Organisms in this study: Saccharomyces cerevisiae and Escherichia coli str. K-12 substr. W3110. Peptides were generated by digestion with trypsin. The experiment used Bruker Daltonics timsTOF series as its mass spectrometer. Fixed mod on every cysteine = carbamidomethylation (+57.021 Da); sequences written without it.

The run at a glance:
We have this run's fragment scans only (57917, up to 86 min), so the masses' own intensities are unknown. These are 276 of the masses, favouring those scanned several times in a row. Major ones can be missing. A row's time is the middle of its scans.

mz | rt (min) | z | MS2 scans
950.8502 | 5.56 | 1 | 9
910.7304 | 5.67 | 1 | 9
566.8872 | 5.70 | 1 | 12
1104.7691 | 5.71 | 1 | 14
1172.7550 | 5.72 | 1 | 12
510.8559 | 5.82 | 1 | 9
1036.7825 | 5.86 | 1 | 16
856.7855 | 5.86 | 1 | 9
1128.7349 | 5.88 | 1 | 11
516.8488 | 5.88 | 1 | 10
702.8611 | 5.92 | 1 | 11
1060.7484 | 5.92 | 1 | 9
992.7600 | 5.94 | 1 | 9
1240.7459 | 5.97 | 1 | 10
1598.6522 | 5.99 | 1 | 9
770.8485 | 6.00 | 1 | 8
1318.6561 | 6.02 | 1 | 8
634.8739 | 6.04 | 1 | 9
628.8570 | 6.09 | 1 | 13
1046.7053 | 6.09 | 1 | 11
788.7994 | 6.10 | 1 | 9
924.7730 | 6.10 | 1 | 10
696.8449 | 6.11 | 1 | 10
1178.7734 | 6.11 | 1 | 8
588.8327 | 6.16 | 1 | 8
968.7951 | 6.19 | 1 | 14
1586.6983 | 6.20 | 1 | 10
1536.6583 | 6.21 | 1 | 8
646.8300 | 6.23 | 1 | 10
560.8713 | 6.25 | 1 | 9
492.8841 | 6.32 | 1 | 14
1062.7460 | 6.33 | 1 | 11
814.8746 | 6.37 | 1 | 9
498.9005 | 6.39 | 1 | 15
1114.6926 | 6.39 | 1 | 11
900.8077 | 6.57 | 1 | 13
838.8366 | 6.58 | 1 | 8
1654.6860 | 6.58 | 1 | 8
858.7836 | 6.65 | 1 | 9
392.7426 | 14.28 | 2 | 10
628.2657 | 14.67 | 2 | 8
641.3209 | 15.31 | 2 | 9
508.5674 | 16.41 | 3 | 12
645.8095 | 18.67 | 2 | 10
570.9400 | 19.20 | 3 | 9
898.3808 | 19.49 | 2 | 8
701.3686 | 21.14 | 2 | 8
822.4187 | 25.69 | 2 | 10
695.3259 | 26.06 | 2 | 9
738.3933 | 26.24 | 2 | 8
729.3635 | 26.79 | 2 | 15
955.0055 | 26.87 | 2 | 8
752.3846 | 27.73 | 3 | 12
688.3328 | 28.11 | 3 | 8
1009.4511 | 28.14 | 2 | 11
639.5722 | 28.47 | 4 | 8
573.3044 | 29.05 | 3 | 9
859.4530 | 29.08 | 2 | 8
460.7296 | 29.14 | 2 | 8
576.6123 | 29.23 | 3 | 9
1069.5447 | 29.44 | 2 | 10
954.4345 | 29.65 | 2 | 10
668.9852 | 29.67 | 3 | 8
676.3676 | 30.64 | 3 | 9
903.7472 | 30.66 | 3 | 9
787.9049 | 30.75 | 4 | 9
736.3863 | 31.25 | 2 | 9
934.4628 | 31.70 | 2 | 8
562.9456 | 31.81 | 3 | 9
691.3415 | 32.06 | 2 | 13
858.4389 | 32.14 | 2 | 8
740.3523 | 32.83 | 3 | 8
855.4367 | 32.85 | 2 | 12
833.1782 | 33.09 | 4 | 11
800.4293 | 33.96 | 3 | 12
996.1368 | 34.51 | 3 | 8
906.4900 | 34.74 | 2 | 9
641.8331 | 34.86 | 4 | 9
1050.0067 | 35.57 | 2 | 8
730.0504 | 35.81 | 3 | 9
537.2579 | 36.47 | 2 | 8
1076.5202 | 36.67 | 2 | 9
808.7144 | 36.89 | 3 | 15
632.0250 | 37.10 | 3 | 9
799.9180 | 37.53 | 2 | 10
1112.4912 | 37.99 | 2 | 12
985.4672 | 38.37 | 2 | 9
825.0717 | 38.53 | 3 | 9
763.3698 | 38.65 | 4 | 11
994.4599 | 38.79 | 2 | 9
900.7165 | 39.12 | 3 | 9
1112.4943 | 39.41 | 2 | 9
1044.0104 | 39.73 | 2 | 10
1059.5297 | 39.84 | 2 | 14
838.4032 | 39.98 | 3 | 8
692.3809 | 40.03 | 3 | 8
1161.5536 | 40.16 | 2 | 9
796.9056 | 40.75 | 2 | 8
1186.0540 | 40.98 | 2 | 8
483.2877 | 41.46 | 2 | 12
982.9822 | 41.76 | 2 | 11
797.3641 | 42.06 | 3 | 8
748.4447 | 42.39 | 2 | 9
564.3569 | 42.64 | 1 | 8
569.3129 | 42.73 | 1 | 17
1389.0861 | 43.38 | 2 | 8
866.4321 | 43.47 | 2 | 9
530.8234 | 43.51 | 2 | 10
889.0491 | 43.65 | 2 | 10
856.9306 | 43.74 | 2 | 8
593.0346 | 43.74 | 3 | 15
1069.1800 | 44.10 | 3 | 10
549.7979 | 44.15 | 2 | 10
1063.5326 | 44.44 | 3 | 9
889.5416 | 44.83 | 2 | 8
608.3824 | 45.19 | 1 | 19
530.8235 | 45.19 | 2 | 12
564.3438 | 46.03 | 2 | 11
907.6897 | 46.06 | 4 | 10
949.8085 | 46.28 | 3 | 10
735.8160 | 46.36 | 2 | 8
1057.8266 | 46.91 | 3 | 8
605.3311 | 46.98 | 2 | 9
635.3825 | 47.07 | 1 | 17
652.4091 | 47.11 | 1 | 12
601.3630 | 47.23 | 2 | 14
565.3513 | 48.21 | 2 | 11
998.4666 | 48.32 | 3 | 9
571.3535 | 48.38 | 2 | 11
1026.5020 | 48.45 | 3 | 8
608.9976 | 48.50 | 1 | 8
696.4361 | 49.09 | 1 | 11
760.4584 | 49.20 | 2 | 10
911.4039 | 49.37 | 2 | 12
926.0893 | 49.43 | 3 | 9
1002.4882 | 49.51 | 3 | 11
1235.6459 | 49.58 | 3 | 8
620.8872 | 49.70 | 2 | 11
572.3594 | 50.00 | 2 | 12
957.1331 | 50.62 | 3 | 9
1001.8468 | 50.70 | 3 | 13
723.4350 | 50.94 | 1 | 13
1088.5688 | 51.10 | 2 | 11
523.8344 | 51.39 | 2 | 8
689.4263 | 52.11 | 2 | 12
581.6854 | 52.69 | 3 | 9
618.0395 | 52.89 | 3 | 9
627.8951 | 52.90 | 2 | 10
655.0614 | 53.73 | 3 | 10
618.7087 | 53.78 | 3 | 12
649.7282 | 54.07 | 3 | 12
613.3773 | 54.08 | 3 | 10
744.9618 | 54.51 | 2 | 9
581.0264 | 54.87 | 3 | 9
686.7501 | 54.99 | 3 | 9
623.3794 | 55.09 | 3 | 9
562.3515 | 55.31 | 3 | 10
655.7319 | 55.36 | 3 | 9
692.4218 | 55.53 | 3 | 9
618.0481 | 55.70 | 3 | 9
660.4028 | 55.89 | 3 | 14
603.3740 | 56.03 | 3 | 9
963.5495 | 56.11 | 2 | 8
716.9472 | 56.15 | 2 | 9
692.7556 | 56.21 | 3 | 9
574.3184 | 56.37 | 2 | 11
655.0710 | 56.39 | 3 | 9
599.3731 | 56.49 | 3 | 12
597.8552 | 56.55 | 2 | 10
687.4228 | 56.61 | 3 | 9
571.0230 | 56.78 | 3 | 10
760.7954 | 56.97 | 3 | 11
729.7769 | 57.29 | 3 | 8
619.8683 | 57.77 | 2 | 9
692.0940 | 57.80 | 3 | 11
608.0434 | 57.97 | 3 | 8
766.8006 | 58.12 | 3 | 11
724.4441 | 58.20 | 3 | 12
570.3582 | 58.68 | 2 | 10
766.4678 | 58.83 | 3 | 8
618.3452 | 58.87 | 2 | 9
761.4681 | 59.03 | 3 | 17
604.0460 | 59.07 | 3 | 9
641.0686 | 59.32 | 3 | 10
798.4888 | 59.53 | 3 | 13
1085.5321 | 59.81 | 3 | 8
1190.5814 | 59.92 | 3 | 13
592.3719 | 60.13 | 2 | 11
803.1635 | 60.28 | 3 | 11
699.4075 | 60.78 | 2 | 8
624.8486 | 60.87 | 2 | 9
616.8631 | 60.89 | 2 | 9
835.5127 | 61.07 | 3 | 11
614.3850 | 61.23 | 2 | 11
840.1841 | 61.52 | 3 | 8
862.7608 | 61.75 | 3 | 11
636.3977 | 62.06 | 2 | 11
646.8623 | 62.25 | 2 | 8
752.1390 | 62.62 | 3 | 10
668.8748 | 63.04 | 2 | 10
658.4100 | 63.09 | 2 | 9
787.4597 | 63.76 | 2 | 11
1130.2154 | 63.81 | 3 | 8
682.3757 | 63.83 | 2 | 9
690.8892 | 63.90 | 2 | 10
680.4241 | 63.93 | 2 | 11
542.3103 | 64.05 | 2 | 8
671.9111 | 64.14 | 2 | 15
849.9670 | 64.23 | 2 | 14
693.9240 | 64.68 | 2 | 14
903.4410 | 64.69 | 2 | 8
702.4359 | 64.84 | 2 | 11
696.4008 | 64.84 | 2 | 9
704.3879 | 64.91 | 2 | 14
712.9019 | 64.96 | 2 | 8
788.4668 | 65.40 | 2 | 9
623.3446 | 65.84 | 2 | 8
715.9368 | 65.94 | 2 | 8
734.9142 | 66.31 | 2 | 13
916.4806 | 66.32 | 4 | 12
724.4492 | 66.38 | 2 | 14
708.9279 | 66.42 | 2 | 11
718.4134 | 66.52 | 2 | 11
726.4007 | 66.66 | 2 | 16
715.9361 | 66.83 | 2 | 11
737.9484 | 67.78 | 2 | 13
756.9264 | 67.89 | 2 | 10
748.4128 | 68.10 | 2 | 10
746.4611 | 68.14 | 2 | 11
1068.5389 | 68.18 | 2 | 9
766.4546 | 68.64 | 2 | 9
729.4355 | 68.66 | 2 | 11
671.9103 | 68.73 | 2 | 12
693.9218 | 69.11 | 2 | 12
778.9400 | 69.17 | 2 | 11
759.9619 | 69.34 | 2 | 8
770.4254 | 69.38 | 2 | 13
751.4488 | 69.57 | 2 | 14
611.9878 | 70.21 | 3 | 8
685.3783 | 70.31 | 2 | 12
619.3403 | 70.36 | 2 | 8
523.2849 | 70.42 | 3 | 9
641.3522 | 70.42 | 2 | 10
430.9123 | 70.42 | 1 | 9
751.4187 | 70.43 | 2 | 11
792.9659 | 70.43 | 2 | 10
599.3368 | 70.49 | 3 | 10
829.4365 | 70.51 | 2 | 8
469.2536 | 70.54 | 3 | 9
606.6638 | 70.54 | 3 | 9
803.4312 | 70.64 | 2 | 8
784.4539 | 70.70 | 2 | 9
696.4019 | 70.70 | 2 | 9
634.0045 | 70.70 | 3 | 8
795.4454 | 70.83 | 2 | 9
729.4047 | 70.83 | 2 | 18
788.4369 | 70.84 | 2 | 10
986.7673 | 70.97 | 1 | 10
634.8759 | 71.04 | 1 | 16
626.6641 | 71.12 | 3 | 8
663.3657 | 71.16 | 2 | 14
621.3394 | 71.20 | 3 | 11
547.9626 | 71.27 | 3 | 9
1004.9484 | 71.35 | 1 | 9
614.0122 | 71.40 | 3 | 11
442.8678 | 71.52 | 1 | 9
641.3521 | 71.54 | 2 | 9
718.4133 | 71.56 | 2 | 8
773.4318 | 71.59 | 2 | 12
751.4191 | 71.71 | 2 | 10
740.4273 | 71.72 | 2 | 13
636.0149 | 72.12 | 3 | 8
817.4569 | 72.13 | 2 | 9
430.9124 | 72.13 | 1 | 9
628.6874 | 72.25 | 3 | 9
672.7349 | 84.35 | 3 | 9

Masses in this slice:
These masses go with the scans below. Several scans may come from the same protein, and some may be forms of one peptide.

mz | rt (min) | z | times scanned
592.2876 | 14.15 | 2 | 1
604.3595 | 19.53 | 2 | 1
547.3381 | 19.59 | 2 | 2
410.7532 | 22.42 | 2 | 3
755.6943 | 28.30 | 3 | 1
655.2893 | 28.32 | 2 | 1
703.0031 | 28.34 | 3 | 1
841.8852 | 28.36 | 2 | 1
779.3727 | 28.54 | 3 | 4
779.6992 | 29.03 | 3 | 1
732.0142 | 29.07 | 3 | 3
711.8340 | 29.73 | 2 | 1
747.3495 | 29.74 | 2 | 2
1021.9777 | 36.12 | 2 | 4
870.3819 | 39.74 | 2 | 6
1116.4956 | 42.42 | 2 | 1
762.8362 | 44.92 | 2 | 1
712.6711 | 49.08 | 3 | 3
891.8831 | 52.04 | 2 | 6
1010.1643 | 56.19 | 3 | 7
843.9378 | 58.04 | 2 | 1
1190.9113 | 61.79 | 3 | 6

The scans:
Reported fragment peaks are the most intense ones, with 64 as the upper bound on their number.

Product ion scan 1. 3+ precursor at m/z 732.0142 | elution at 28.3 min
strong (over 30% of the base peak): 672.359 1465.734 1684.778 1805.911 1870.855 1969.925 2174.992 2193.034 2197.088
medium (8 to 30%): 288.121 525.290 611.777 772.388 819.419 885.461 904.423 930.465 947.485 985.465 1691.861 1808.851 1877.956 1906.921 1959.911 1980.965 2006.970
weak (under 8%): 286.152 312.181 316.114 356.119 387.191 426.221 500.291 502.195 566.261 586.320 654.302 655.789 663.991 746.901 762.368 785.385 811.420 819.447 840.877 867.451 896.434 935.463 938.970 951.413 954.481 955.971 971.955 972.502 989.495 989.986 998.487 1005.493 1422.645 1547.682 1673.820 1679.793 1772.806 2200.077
Sequences that fit:
  SEAVKDAALSCDQFFVNHR | 0.99
Source protein: Small ribosomal subunit protein uS2 (rpsB, P0A7V2)
Ion assignments: [(288.121, "b3"), (312.181, "y2"), (387.191, "b4"), (426.221, "y3"), (525.290, "y4"), (611.777, "y9++"), (672.359, "y5"), (772.388, "b8"), (819.419, "y6"), (867.451, "b9-H2O"), (885.461, "b9"), (904.423, "y15++"), (930.465, "y7-NH3"), (947.485, "y7"), (954.481, "b10-H2O"), (972.502, "b10"), (989.495, "y17++"), (1422.645, "y11"), (1547.682, "y13-NH3"), (1906.921, "y16"), (1959.911, "y17-H2O")]

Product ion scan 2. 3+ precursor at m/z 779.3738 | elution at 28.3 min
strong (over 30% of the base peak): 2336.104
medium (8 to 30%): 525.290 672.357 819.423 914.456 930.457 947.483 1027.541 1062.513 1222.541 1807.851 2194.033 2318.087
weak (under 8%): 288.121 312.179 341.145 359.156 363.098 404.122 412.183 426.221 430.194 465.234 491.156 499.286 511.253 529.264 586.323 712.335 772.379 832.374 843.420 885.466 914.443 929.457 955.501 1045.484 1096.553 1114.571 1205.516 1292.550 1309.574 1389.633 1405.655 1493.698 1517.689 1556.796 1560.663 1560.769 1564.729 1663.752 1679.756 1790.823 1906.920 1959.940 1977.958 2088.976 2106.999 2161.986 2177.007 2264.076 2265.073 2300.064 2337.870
Compared with scan 1, the neutral mass is about 142.08 Da heavier. Recurring here: that scan's y2, y3, y4, y5, y6, y7 and y16. Moved by the same mass: scan 1's b3 to 430.194 (b5 here), b4 to 529.264 (b6 here), b8 to 914.456 (b10 here), b9 to 1027.541 (b11 here), b10 to 1114.571 (b12 here).
Sequences that fit:
  AASEAVKDAALSCDQFFVNHR | 0.99
Source protein: Small ribosomal subunit protein uS2 (rpsB, P0A7V2)
Ion assignments: [(288.121, "int. ASE"), (312.179, "y2"), (341.145, "b4-H2O"), (359.156, "b4"), (363.098, "int. SCD"), (404.122, "int. CDQ"), (412.183, "b5-H2O"), (426.221, "y3"), (430.194, "b5"), (491.156, "int. SCDQ"), (511.253, "b6-H2O"), (525.290, "y4"), (529.264, "b6"), (672.357, "y5"), (772.379, "b8"), (819.423, "y6"), (843.420, "b9"), (914.456, "b10"), (930.457, "y7-NH3"), (947.483, "y7"), (1027.541, "b11"), (1045.484, "y8-NH3"), (1062.513, "y8"), (1096.553, "b12-H2O"), (1114.571, "b12"), (1205.516, "y9-NH3"), (1222.541, "y9"), (1292.550, "y10-NH3"), (1309.574, "y10"), (1389.633, "b14"), (1493.698, "y12"), (1517.689, "b15"), (1564.729, "y13"), (1679.756, "y14"), (1790.823, "y15-NH3"), (1807.851, "y15"), (1906.920, "y16"), (1959.940, "y17-H2O"), (1977.958, "y17"), (2088.976, "y18-H2O"), (2106.999, "y18"), (2161.986, "b20"), (2177.007, "y19-NH3"), (2194.033, "y19"), (2265.073, "y20"), (2336.104, "precursor")]

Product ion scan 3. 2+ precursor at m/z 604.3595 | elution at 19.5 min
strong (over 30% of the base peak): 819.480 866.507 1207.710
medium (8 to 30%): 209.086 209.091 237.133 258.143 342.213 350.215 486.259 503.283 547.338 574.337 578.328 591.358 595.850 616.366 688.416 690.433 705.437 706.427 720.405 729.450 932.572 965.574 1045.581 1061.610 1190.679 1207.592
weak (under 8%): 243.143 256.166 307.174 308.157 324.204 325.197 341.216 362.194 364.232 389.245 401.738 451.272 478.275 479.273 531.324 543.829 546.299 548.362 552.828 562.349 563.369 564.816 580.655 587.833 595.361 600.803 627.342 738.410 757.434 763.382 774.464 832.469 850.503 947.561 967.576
Sequences that fit:
  NKVHIINLEK | 0.99
Source protein: Small ribosomal subunit protein uS2 (rpsB, P0A7V2)
Ion assignments: [(237.133, "int. VH"), (243.143, "b2"), (258.143, "y2-H2O"), (324.204, "b3-H2O"), (341.216, "int. IIN"), (342.213, "b3"), (364.232, "int. HII"), (389.245, "y3"), (401.738, "b7-NH3++"), (478.275, "int. HIIN"), (479.273, "b4"), (486.259, "y4-NH3"), (503.283, "y4"), (547.338, "y9++"), (574.337, "b5-H2O"), (595.361, "precursor-H2O++"), (595.850, "precursor-NH3++"), (616.366, "y5"), (688.416, "b6-NH3"), (705.437, "b6"), (729.450, "y6"), (819.480, "b7"), (866.507, "y7"), (932.572, "b8"), (947.561, "y8-H2O"), (965.574, "y8"), (1061.610, "b9"), (1207.710, "precursor")]

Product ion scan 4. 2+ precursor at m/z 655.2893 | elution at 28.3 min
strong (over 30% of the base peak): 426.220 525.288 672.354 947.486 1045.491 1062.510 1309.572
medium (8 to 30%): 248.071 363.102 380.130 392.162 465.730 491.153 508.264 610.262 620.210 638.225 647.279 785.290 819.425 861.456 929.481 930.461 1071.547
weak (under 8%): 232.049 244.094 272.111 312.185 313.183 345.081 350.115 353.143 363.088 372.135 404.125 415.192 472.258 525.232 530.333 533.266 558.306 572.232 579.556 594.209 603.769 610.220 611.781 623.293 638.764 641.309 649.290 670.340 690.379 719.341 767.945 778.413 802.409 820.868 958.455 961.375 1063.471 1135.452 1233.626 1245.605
Compared with scan 1, this peptide measures about 884.46 Da lighter. Recurring here: scan 1's y3, y4, y5, y6, y7 and y9++.
Sequences that fit:
  SCDQFFVNHR | 0.99
Source protein: Small ribosomal subunit protein uS2 (rpsB, P0A7V2)
Ion assignments: [(244.094, "int. DQ"), (248.071, "b2"), (345.081, "b3-H2O"), (363.102, "b3"), (404.125, "int. CDQ"), (426.220, "y3"), (465.730, "y7-NH3++"), (491.153, "b4"), (508.264, "y4-NH3"), (525.288, "y4"), (611.781, "y9++"), (620.210, "b5-H2O"), (638.225, "b5"), (672.354, "y5"), (785.290, "b6"), (802.409, "y6-NH3"), (819.425, "y6"), (930.461, "y7-NH3"), (947.486, "y7"), (1045.491, "y8-NH3"), (1062.510, "y8"), (1135.452, "b9"), (1309.572, "precursor")]

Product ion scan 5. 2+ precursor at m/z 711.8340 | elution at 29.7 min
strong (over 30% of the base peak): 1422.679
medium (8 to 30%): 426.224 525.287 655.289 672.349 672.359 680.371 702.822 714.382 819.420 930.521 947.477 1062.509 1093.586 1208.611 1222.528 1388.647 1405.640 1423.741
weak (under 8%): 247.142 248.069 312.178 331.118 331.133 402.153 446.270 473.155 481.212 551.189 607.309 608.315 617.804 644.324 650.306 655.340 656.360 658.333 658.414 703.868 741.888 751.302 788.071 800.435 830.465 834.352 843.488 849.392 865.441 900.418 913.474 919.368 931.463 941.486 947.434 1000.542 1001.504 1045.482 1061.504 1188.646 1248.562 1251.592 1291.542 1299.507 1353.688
Against scan 4, this peptide measures about 113.09 Da heavier. Shared peaks include that scan's y3, y4, y5, y6, y7 and y8. Shifted by that mass: scan 4's b5 to 751.302 (b6 here), b9 to 1248.562 (b10 here).
Sequences that fit:
  LSCDQFFVNHR | 0.99
Source protein: Small ribosomal subunit protein uS2 (rpsB, P0A7V2)
Ion assignments: [(312.178, "y2"), (426.224, "y3"), (525.287, "y4"), (551.189, "int. CDQF"), (655.289, "y10++"), (655.340, "y5-NH3"), (672.359, "y5"), (702.822, "precursor-H2O++"), (751.302, "b6"), (819.420, "y6"), (947.477, "y7"), (1045.482, "y8-NH3"), (1062.509, "y8"), (1222.528, "y9"), (1248.562, "b10"), (1291.542, "y10-H2O")]

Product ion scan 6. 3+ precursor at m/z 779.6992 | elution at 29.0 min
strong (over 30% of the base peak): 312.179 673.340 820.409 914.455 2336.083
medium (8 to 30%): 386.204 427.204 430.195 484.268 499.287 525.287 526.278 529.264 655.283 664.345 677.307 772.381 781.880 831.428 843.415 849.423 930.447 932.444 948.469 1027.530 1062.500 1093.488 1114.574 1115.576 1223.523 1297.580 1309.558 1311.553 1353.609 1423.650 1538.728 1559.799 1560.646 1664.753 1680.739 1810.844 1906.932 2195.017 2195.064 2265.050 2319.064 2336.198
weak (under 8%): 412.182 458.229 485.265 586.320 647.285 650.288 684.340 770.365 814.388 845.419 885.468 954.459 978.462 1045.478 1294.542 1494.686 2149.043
Against scan 2, the neutral mass is about 0.98 Da heavier. Shared peaks include scan 2's b5, b6, b8, b9, b10, b11, b12 and y2. Shifted by that mass: scan 2's y3 to 427.204, y4 to 526.278, y5 to 673.340, y6 to 820.409, y7 to 948.469.
Sequences that fit:
  AASEAVKDAALSCDQFFVN[+0.9840]HR | 0.98
Source protein: Small ribosomal subunit protein uS2 (rpsB, P0A7V2)
Ion assignments: [(312.179, "y2"), (386.204, "int. KDAA"), (412.182, "b5-H2O"), (427.204, "y3"), (430.195, "b5"), (526.278, "y4"), (529.264, "b6"), (673.340, "y5"), (772.381, "b8"), (820.409, "y6"), (843.415, "b9"), (914.455, "b10"), (948.469, "y7"), (954.459, "y16++"), (1027.530, "b11"), (1045.478, "y8-H2O"), (1114.574, "b12"), (1115.576, "b12 isotope"), (1223.523, "y9"), (1423.650, "y11"), (1494.686, "y12"), (1664.753, "b16"), (1680.739, "y14"), (2195.017, "y19")]

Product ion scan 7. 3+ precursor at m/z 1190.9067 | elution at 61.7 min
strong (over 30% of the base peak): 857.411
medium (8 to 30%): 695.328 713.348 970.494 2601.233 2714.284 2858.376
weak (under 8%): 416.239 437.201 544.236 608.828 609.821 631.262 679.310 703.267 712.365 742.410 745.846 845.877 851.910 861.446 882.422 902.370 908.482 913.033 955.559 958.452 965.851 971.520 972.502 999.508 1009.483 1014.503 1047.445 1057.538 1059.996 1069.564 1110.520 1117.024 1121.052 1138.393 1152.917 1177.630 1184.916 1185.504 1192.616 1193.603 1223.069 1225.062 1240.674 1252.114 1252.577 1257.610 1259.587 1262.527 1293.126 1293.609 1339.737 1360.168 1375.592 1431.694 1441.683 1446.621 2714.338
Sequences that fit:
  EANN[+0.9840]LGIPVFAIVDTNSDPDGVDFVIPGNDDAIR | 0.25
  EAN[+0.9840]NLGIPVFAIVDTNSDPDGVDFVIPGNDDAIR | 0.25
Positional isomers that this scan does not fully resolve.
Source protein: Small ribosomal subunit protein uS2 (rpsB, P0A7V2), if the peptide is right
Ion assignments under the best match: [(608.828, "y11++"), (695.328, "b7-H2O"), (713.348, "b7"), (857.411, "y8"), (970.494, "y9"), (1069.564, "y10"), (1184.916, "precursor-H2O+++"), (1240.674, "b12"), (1339.737, "b13"), (2601.233, "b25"), (2714.338, "b26"), (2858.376, "y27")]

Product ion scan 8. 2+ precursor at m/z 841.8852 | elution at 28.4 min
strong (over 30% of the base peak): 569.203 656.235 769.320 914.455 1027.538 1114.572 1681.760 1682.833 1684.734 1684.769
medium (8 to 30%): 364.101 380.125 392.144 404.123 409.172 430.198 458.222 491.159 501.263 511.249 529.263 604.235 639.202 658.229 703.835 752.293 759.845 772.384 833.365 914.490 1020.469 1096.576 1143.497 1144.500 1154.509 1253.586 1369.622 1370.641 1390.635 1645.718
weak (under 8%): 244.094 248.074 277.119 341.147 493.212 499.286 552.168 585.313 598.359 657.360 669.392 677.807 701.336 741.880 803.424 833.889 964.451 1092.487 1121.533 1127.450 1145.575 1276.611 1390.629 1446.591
Relative to scan 2, the neutral mass is about 653.34 Da lighter. Recurring here: that scan's b5, b6, b8, b10, b11 and b12. Moved by the same mass: scan 2's y8 to 409.172 (y3 here), y9 to 569.203 (y4 here), y10 to 656.235 (y5 here), y15 to 1154.509 (y10 here), y16 to 1253.586 (y11 here).
Sequences that fit:
  AASEAVKDAALSCDQF | 0.99
Source protein: Small ribosomal subunit protein uS2 (rpsB, P0A7V2)
Ion assignments: [(244.094, "int. DQ"), (277.119, "y2-NH3"), (341.147, "b4-H2O"), (392.144, "y3-NH3"), (404.123, "int. CDQ"), (409.172, "y3"), (430.198, "b5"), (491.159, "int. SCDQ"), (501.263, "a6"), (511.249, "b6-H2O"), (529.263, "b6"), (552.168, "y4-NH3"), (569.203, "y4"), (639.202, "y5-NH3"), (656.235, "y5"), (657.360, "b7"), (752.293, "y6-NH3"), (769.320, "y6"), (772.384, "b8"), (833.365, "precursor-NH3++"), (914.455, "b10"), (1027.538, "b11"), (1096.576, "b12-H2O"), (1114.572, "b12"), (1154.509, "y10"), (1253.586, "y11")]

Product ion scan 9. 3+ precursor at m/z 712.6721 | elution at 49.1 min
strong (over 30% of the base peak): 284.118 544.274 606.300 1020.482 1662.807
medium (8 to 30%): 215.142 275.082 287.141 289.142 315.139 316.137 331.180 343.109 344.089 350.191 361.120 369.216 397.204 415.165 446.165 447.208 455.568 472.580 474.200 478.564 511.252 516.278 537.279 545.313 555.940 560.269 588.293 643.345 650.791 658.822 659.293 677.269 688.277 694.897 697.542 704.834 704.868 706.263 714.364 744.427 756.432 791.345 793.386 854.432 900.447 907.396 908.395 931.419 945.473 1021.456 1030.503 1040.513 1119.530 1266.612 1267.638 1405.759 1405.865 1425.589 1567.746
Sequences that fit:
  DMGGLPDALFVIDADHEHIA | 0.90
Source protein: Small ribosomal subunit protein uS2 (rpsB, P0A7V2)
Ion assignments: [(343.109, "b4-H2O"), (361.120, "b4"), (474.200, "b5"), (544.274, "int. PDALF"), (560.269, "y10++"), (588.293, "y5-H2O"), (606.300, "y5"), (643.345, "int. PDALFV"), (907.396, "y8"), (908.395, "y8 isotope"), (945.473, "y18++"), (1020.482, "y9"), (1119.530, "y10"), (1266.612, "y11"), (1662.807, "y15")]

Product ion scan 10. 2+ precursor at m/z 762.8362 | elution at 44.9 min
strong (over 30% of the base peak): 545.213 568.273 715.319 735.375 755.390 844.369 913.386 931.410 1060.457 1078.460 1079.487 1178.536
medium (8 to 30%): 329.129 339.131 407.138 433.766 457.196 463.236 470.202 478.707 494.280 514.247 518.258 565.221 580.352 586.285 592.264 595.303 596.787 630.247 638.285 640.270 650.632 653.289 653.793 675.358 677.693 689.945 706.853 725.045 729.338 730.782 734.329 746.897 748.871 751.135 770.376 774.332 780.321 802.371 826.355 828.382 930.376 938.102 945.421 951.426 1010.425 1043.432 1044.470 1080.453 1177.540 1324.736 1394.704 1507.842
Sequences that fit:
  DLASQAEESFVEAE | 0.99
Source protein: Small ribosomal subunit protein uS2 (rpsB, P0A7V2)
Ion assignments: [(568.273, "b6-H2O"), (586.285, "b6"), (715.319, "b7"), (826.355, "b8-H2O"), (844.369, "b8"), (913.386, "b9-H2O"), (931.410, "b9"), (1010.425, "y9"), (1060.457, "b10-H2O"), (1078.460, "b10"), (1177.540, "b11")]

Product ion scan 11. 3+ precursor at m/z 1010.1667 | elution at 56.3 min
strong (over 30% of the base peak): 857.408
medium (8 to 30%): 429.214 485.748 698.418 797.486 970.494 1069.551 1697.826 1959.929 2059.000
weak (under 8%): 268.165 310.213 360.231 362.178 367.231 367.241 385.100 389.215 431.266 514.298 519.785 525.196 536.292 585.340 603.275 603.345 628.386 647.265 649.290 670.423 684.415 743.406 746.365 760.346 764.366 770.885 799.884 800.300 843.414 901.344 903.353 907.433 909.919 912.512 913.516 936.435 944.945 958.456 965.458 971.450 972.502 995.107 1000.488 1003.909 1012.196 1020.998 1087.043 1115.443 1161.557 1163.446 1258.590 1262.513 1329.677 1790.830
Sequences that fit:
  GIPVFAIVDTNSDPDGVDFVIPGNDDAIR | 0.90
Source protein: Small ribosomal subunit protein uS2 (rpsB, P0A7V2)
Ion assignments: [(268.165, "b3"), (310.213, "int. IPV"), (367.231, "b4"), (429.214, "y8++"), (485.748, "y9++"), (514.298, "b5"), (585.340, "b6"), (670.423, "a7"), (698.418, "b7"), (760.346, "y7"), (797.486, "b8"), (857.408, "y8"), (912.512, "b9"), (913.516, "b9 isotope"), (970.494, "y9"), (1069.551, "y10"), (1329.677, "b13"), (1697.826, "b17"), (1959.929, "b19"), (2059.000, "b20")]

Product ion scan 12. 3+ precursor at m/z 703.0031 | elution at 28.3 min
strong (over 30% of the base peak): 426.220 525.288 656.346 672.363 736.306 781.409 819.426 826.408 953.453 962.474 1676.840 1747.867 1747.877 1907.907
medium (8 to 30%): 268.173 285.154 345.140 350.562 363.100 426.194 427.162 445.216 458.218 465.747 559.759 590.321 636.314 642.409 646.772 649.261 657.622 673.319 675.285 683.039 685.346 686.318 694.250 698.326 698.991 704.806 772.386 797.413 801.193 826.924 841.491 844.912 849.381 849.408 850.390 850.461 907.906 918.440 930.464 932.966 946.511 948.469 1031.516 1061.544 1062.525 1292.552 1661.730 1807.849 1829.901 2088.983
Relative to scan 1, this peptide measures about 87.03 Da lighter. Recurring here: that scan's y3, y4, y5 and y6. Moved by the same mass: that scan's b8 to 685.346 (b7 here).
Sequences that fit:
  EAVKDAALSCDQFFVNHR | 0.90
Source protein: Small ribosomal subunit protein uS2 (rpsB, P0A7V2)
Ion assignments: [(426.220, "y3"), (525.288, "y4"), (636.314, "y16+++"), (646.772, "y10-NH3++"), (672.363, "y5"), (685.346, "b7"), (781.409, "b8-NH3"), (819.426, "y6"), (930.464, "y7-NH3"), (1292.552, "y10-NH3"), (1661.730, "y14-H2O"), (1807.849, "y15")]

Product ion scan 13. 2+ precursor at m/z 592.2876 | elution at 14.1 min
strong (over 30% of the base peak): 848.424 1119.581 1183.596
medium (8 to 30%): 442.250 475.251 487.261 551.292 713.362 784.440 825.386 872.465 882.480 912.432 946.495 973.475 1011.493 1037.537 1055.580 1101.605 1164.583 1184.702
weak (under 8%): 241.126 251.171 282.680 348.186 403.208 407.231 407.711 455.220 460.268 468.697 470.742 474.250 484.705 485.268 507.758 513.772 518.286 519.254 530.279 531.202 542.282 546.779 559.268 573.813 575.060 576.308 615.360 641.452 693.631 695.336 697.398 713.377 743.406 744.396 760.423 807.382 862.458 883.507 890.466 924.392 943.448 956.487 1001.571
Sequences that fit:
  ATVSM[+15.9949]RDM[+15.9949]LK | 0.90
Source protein: Small ribosomal subunit protein uS2 (rpsB, P0A7V2)
Ion assignments: [(407.231, "y3"), (807.382, "y6-H2O"), (825.386, "y6"), (848.424, "y7-CH4SO"), (912.432, "y7"), (924.392, "b8"), (973.475, "b9-CH4SO"), (1011.493, "y8")]

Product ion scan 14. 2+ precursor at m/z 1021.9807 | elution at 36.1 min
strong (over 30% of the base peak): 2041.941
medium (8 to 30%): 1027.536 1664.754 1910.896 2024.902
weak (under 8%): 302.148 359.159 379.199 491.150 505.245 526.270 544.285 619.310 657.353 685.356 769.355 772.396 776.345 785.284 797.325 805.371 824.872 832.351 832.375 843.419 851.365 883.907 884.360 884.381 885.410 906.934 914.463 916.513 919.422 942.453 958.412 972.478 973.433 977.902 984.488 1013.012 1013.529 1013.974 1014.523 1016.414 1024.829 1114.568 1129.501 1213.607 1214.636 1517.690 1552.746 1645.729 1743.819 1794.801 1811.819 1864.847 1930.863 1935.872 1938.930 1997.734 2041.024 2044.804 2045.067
Against scan 2, this peptide measures about 293.15 Da lighter. The peaks in common include that scan's b4, b8, b9, b10, b11, b12 and b15. Shifted by that mass: scan 2's y5 to 379.199 (y3 here), y6 to 526.270 (y4 here), y8 to 769.355 (y6 here), y10 to 1016.414 (y8 here).
Sequences that fit:
  AASEAVKDAALSCDQFFVN | 0.99
Source protein: Small ribosomal subunit protein uS2 (rpsB, P0A7V2)
Ion assignments: [(359.159, "b4"), (379.199, "y3"), (526.270, "y4"), (657.353, "b7"), (769.355, "y6"), (772.396, "b8"), (843.419, "b9"), (914.463, "b10"), (1016.414, "y8"), (1027.536, "b11"), (1114.568, "b12"), (1129.501, "y9"), (1517.690, "b15"), (1664.754, "b16"), (1794.801, "b17-NH3"), (1811.819, "b17"), (1910.896, "b18")]

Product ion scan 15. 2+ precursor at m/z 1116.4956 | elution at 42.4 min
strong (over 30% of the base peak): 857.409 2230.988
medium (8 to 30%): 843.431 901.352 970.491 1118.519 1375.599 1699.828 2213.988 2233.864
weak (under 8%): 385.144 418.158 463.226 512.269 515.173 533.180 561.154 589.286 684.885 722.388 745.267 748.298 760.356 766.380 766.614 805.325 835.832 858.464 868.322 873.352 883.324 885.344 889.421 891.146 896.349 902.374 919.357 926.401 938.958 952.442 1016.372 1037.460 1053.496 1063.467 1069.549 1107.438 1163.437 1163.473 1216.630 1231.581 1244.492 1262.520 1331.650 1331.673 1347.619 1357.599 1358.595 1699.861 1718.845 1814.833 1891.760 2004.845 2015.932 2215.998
Against scan 11, the neutral mass is about 796.50 Da lighter. Recurring here: that scan's y7, y8, y9 and y10. Moved by the same mass: scan 11's b13 to 533.180 (b5 here), b19 to 1163.437 (b11 here), b20 to 1262.520 (b12 here).
Sequences that fit:
  DTNSDPDGVDFVIPGNDDAIR | 0.99
Source protein: Small ribosomal subunit protein uS2 (rpsB, P0A7V2)
Ion assignments: [(418.158, "b4"), (515.173, "b5-H2O"), (533.180, "b5"), (589.286, "y5"), (745.267, "b7"), (760.356, "y7"), (857.409, "y8"), (873.352, "a9"), (901.352, "b9"), (970.491, "y9"), (1016.372, "b10"), (1069.549, "y10"), (1163.437, "b11"), (1216.630, "y11"), (1244.492, "b12-H2O"), (1262.520, "b12"), (1331.650, "y12"), (1357.599, "b13-H2O"), (1358.595, "b13-NH3"), (1375.599, "b13"), (1699.828, "y16"), (1814.833, "y17"), (2015.932, "y19")]

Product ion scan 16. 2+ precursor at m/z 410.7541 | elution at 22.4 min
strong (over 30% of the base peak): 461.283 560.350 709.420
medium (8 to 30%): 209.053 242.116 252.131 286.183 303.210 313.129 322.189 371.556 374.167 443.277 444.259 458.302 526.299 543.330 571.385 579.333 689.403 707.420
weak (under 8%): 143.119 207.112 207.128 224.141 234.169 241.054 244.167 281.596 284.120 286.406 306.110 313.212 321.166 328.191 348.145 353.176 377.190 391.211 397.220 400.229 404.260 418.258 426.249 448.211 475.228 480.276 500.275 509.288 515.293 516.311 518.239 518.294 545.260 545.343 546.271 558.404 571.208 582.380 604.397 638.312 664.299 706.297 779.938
Sequences that fit:
  LFVGTKR | 0.98
Source protein: Small ribosomal subunit protein uS2 (rpsB, P0A7V2)
Ion assignments: [(286.183, "y2-NH3"), (303.210, "y2"), (404.260, "y3"), (443.277, "y4-H2O"), (444.259, "y4-NH3"), (461.283, "y4"), (518.294, "b5"), (543.330, "y5-NH3"), (560.350, "y5"), (689.403, "y6-H2O"), (707.420, "y6")]

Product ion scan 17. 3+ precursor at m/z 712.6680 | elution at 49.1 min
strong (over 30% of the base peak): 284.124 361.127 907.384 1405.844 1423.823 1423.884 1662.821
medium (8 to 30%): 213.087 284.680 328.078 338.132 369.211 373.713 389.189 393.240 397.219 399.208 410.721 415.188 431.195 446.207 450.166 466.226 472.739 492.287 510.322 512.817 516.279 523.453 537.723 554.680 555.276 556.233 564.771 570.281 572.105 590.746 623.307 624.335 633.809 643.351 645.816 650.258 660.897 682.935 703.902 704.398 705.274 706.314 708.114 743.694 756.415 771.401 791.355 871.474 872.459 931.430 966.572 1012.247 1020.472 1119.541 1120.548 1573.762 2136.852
The same precursor as scan 9 and at about the same time. Recurring here: that scan's y8, y9, y10 and y15.
Sequences that fit:
  DMGGLPDALFVIDADHEHIA | 0.85
Source protein: Small ribosomal subunit protein uS2 (rpsB, P0A7V2)
Ion assignments: [(633.809, "y11++"), (907.384, "y8"), (1020.472, "y9"), (1119.541, "y10"), (1662.821, "y15")]

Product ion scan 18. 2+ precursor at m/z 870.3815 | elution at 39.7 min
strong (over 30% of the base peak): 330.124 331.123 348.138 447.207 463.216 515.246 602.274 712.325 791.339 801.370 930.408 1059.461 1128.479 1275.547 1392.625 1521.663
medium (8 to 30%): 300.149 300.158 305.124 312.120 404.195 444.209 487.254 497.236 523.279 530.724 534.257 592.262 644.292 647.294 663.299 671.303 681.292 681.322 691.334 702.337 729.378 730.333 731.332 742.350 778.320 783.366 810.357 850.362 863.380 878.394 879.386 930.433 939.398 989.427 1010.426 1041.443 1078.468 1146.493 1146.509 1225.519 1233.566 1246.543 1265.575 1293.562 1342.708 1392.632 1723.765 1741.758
Against scan 10, the neutral mass is about 215.09 Da heavier. Recurring here: scan 10's y9. Shifted by that mass: scan 10's b6 to 801.370 (b8 here), b7 to 930.408 (b9 here), b8 to 1059.461 (b10 here), b9 to 1146.493 (b11 here), b10 to 1293.562 (b12 here).
Sequences that fit:
  SQDLASQAEESFVEAE | 0.99
Source protein: Small ribosomal subunit protein uS2 (rpsB, P0A7V2)
Ion assignments: [(330.124, "y3-H2O"), (331.123, "b3"), (348.138, "y3"), (444.209, "b4"), (447.207, "y4"), (463.216, "int. ESFV"), (497.236, "b5-H2O"), (515.246, "b5"), (602.274, "b6"), (663.299, "y6-H2O"), (681.322, "y6"), (702.337, "a7"), (712.325, "b7-H2O"), (730.333, "b7"), (783.366, "b8-H2O"), (801.370, "b8"), (810.357, "y7"), (930.408, "b9"), (939.398, "y8"), (1010.426, "y9"), (1041.443, "b10-H2O"), (1059.461, "b10"), (1128.479, "b11-H2O"), (1146.493, "b11"), (1225.519, "y11"), (1275.547, "b12-H2O"), (1293.562, "b12"), (1392.625, "b13"), (1521.663, "b14")]

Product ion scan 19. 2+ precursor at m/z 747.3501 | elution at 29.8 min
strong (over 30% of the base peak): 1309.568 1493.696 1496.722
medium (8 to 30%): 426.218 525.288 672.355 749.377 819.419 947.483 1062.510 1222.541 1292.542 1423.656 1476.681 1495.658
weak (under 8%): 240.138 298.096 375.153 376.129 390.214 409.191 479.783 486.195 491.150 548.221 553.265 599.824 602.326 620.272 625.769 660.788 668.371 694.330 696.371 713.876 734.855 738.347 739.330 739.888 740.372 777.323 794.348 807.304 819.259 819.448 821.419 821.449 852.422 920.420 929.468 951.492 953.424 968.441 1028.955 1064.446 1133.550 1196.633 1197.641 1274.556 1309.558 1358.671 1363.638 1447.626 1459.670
Relative to scan 5, this peptide measures about 71.03 Da heavier. Shared peaks include scan 5's y3, y4, y5, y6, y7, y8 and y9.
Sequences that fit:
  ALSCDQFFVNHR | 0.99
Source protein: Small ribosomal subunit protein uS2 (rpsB, P0A7V2)
Ion assignments: [(409.191, "y3-NH3"), (426.218, "y3"), (525.288, "y4"), (672.355, "y5"), (738.347, "precursor-H2O++"), (819.419, "y6"), (947.483, "y7"), (1062.510, "y8"), (1222.541, "y9"), (1292.542, "y10-NH3"), (1309.568, "y10"), (1493.696, "precursor")]

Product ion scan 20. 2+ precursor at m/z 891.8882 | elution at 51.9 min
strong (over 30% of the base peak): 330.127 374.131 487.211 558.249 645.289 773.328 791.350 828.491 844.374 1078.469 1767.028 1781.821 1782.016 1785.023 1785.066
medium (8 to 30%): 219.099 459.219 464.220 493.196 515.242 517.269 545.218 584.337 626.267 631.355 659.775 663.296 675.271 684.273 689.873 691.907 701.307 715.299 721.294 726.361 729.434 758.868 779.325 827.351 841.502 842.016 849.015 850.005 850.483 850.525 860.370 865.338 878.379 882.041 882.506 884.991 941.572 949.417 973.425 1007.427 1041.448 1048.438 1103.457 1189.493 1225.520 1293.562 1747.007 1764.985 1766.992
Compared with scan 18, the neutral mass is about 43.01 Da heavier. Shared peaks include scan 18's y11. Shifted by that mass: that scan's b3 to 374.131, b4 to 487.211, b5 to 558.249, b6 to 645.289, b7 to 773.328.
Sequences that fit:
  [+43.0058]-SQDLASQAEESFVEAE | 0.90
Source protein: Small ribosomal subunit protein uS2 (rpsB, P0A7V2)
Ion assignments: [(219.099, "y2"), (330.127, "y3-H2O"), (374.131, "b3"), (459.219, "a4"), (487.211, "b4"), (558.249, "b5"), (645.289, "b6"), (663.296, "y6-H2O"), (773.328, "b7"), (827.351, "b8-NH3"), (844.374, "b8"), (973.425, "b9"), (1189.493, "b11"), (1225.520, "y11")]

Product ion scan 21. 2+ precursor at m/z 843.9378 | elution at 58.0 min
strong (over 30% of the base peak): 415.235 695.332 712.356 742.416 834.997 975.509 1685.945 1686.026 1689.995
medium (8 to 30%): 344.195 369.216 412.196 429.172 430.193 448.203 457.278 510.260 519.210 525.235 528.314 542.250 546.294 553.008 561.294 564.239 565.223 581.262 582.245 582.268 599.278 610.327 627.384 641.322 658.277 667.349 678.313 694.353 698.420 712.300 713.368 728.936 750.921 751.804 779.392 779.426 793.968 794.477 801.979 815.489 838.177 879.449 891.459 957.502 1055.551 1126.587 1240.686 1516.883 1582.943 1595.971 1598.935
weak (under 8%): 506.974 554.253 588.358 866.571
Sequences that fit:
  EANNLGIPVFAIVDTN | 0.99
Source protein: Small ribosomal subunit protein uS2 (rpsB, P0A7V2)
Ion assignments: [(344.195, "int. PVF"), (415.235, "int. PVFA"), (429.172, "b4"), (430.193, "y4-H2O"), (448.203, "y4"), (457.278, "int. IPVF"), (525.235, "b5-NH3"), (528.314, "int. PVFAI"), (581.262, "b6-H2O"), (599.278, "b6"), (627.384, "int. PVFAIV"), (694.353, "b7-H2O"), (695.332, "b7-NH3"), (712.356, "b7"), (779.392, "y7"), (891.459, "b9-NH3"), (957.502, "y9-H2O"), (975.509, "y9"), (1055.551, "b10"), (1126.587, "b11"), (1240.686, "y12-H2O")]

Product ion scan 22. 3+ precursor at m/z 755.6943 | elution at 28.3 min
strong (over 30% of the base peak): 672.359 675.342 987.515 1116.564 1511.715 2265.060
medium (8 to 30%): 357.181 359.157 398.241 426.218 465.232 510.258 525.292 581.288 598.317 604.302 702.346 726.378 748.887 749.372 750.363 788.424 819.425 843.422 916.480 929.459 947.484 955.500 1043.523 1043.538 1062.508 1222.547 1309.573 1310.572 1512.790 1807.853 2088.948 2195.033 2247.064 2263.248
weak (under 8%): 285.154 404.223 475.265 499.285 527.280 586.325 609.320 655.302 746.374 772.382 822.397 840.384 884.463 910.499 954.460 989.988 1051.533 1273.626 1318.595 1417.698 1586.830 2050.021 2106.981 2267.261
Against scan 2, the neutral mass is about 71.04 Da lighter. Shared peaks include that scan's y5, y6, y7, y8, y9, y10, y15 and y18. Shifted by that mass: scan 2's b5 to 359.157 (b4 here), b9 to 772.382 (b8 here), b10 to 843.422 (b9 here), b12 to 1043.538 (b11 here), b14 to 1318.595 (b13 here).
Sequences that fit:
  ASEAVKDAALSCDQFFVNHR | 0.99
Source protein: Small ribosomal subunit protein uS2 (rpsB, P0A7V2)
Ion assignments: [(285.154, "b6-NH3++"), (359.157, "b4"), (426.218, "y3"), (525.292, "y4"), (586.325, "b6"), (672.359, "y5"), (772.382, "b8"), (819.425, "y6"), (840.384, "y14++"), (843.422, "b9"), (947.484, "y7"), (1043.538, "b11"), (1062.508, "y8"), (1222.547, "y9"), (1309.573, "y10"), (1310.572, "y10 isotope"), (1318.595, "b13"), (1807.853, "y15"), (2106.981, "y18"), (2265.060, "precursor")]

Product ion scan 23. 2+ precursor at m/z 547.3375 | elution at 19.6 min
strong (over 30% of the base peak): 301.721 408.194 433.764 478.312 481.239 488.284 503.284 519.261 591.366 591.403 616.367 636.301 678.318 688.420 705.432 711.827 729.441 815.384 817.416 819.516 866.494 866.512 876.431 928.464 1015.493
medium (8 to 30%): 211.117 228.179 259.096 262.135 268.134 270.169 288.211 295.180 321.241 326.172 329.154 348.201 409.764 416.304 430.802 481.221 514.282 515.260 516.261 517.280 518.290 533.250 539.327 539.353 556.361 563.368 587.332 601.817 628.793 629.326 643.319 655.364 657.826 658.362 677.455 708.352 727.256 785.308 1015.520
Relative to scan 3, this peptide measures about 114.04 Da lighter. Recurring here: scan 3's y4, y5, y6 and y7. Shifted by that mass: that scan's b6 to 591.403 (b5 here), b7 to 705.432 (b6 here).
Sequences that fit:
  KVHIINLEK | 0.98
Source protein: Small ribosomal subunit protein uS2 (rpsB, P0A7V2)
Ion assignments: [(348.201, "b3-NH3"), (409.764, "b7++"), (433.764, "y7++"), (478.312, "b4"), (503.284, "y4"), (591.403, "b5"), (616.367, "y5"), (688.420, "b6-NH3"), (705.432, "b6"), (729.441, "y6"), (866.512, "y7")]

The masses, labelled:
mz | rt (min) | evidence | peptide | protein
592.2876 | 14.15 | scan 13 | ATVSM[+15.9949]RDM[+15.9949]LK | rpsB
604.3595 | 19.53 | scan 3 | NKVHIINLEK | rpsB
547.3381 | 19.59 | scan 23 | KVHIINLEK | rpsB
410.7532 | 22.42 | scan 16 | LFVGTKR | rpsB
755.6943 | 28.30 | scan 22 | ASEAVKDAALSCDQFFVNHR | rpsB
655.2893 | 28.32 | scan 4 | SCDQFFVNHR | rpsB
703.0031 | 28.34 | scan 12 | EAVKDAALSCDQFFVNHR | rpsB
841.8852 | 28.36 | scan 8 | AASEAVKDAALSCDQF | rpsB
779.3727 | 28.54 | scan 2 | AASEAVKDAALSCDQFFVNHR | rpsB
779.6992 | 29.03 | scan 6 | AASEAVKDAALSCDQFFVN[+0.9840]HR | rpsB
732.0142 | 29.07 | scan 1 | SEAVKDAALSCDQFFVNHR | rpsB
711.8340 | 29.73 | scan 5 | LSCDQFFVNHR | rpsB
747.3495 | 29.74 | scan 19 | ALSCDQFFVNHR | rpsB
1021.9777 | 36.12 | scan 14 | AASEAVKDAALSCDQFFVN | rpsB
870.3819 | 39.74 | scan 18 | SQDLASQAEESFVEAE | rpsB
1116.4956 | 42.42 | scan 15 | DTNSDPDGVDFVIPGNDDAIR | rpsB
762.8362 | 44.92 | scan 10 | DLASQAEESFVEAE | rpsB
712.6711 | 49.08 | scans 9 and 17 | DMGGLPDALFVIDADHEHIA | rpsB
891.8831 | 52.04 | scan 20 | [+43.0058]-SQDLASQAEESFVEAE | rpsB
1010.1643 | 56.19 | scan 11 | GIPVFAIVDTNSDPDGVDFVIPGNDDAIR | rpsB
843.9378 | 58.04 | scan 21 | EANNLGIPVFAIVDTN | rpsB
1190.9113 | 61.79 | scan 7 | EANN[+0.9840]LGIPVFAIVDTNSDPDGVDFVIPGNDDAIR (only a guess) | rpsB, if the peptide is right

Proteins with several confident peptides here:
- Scans 1, 2, 3, 4, 5, 6, 8, 9, 10, 11, 12, 13, 14, 15, 16, 17, 18, 19, 20, 21, 22 and 23: 19 peptides of Small ribosomal subunit protein uS2 (rpsB, P0A7V2). These scans cover residues 2-11, 36-45, 68-95, 153-172, 175-208 and 226-241 of its 241 residues. Scan 7 may belong here too.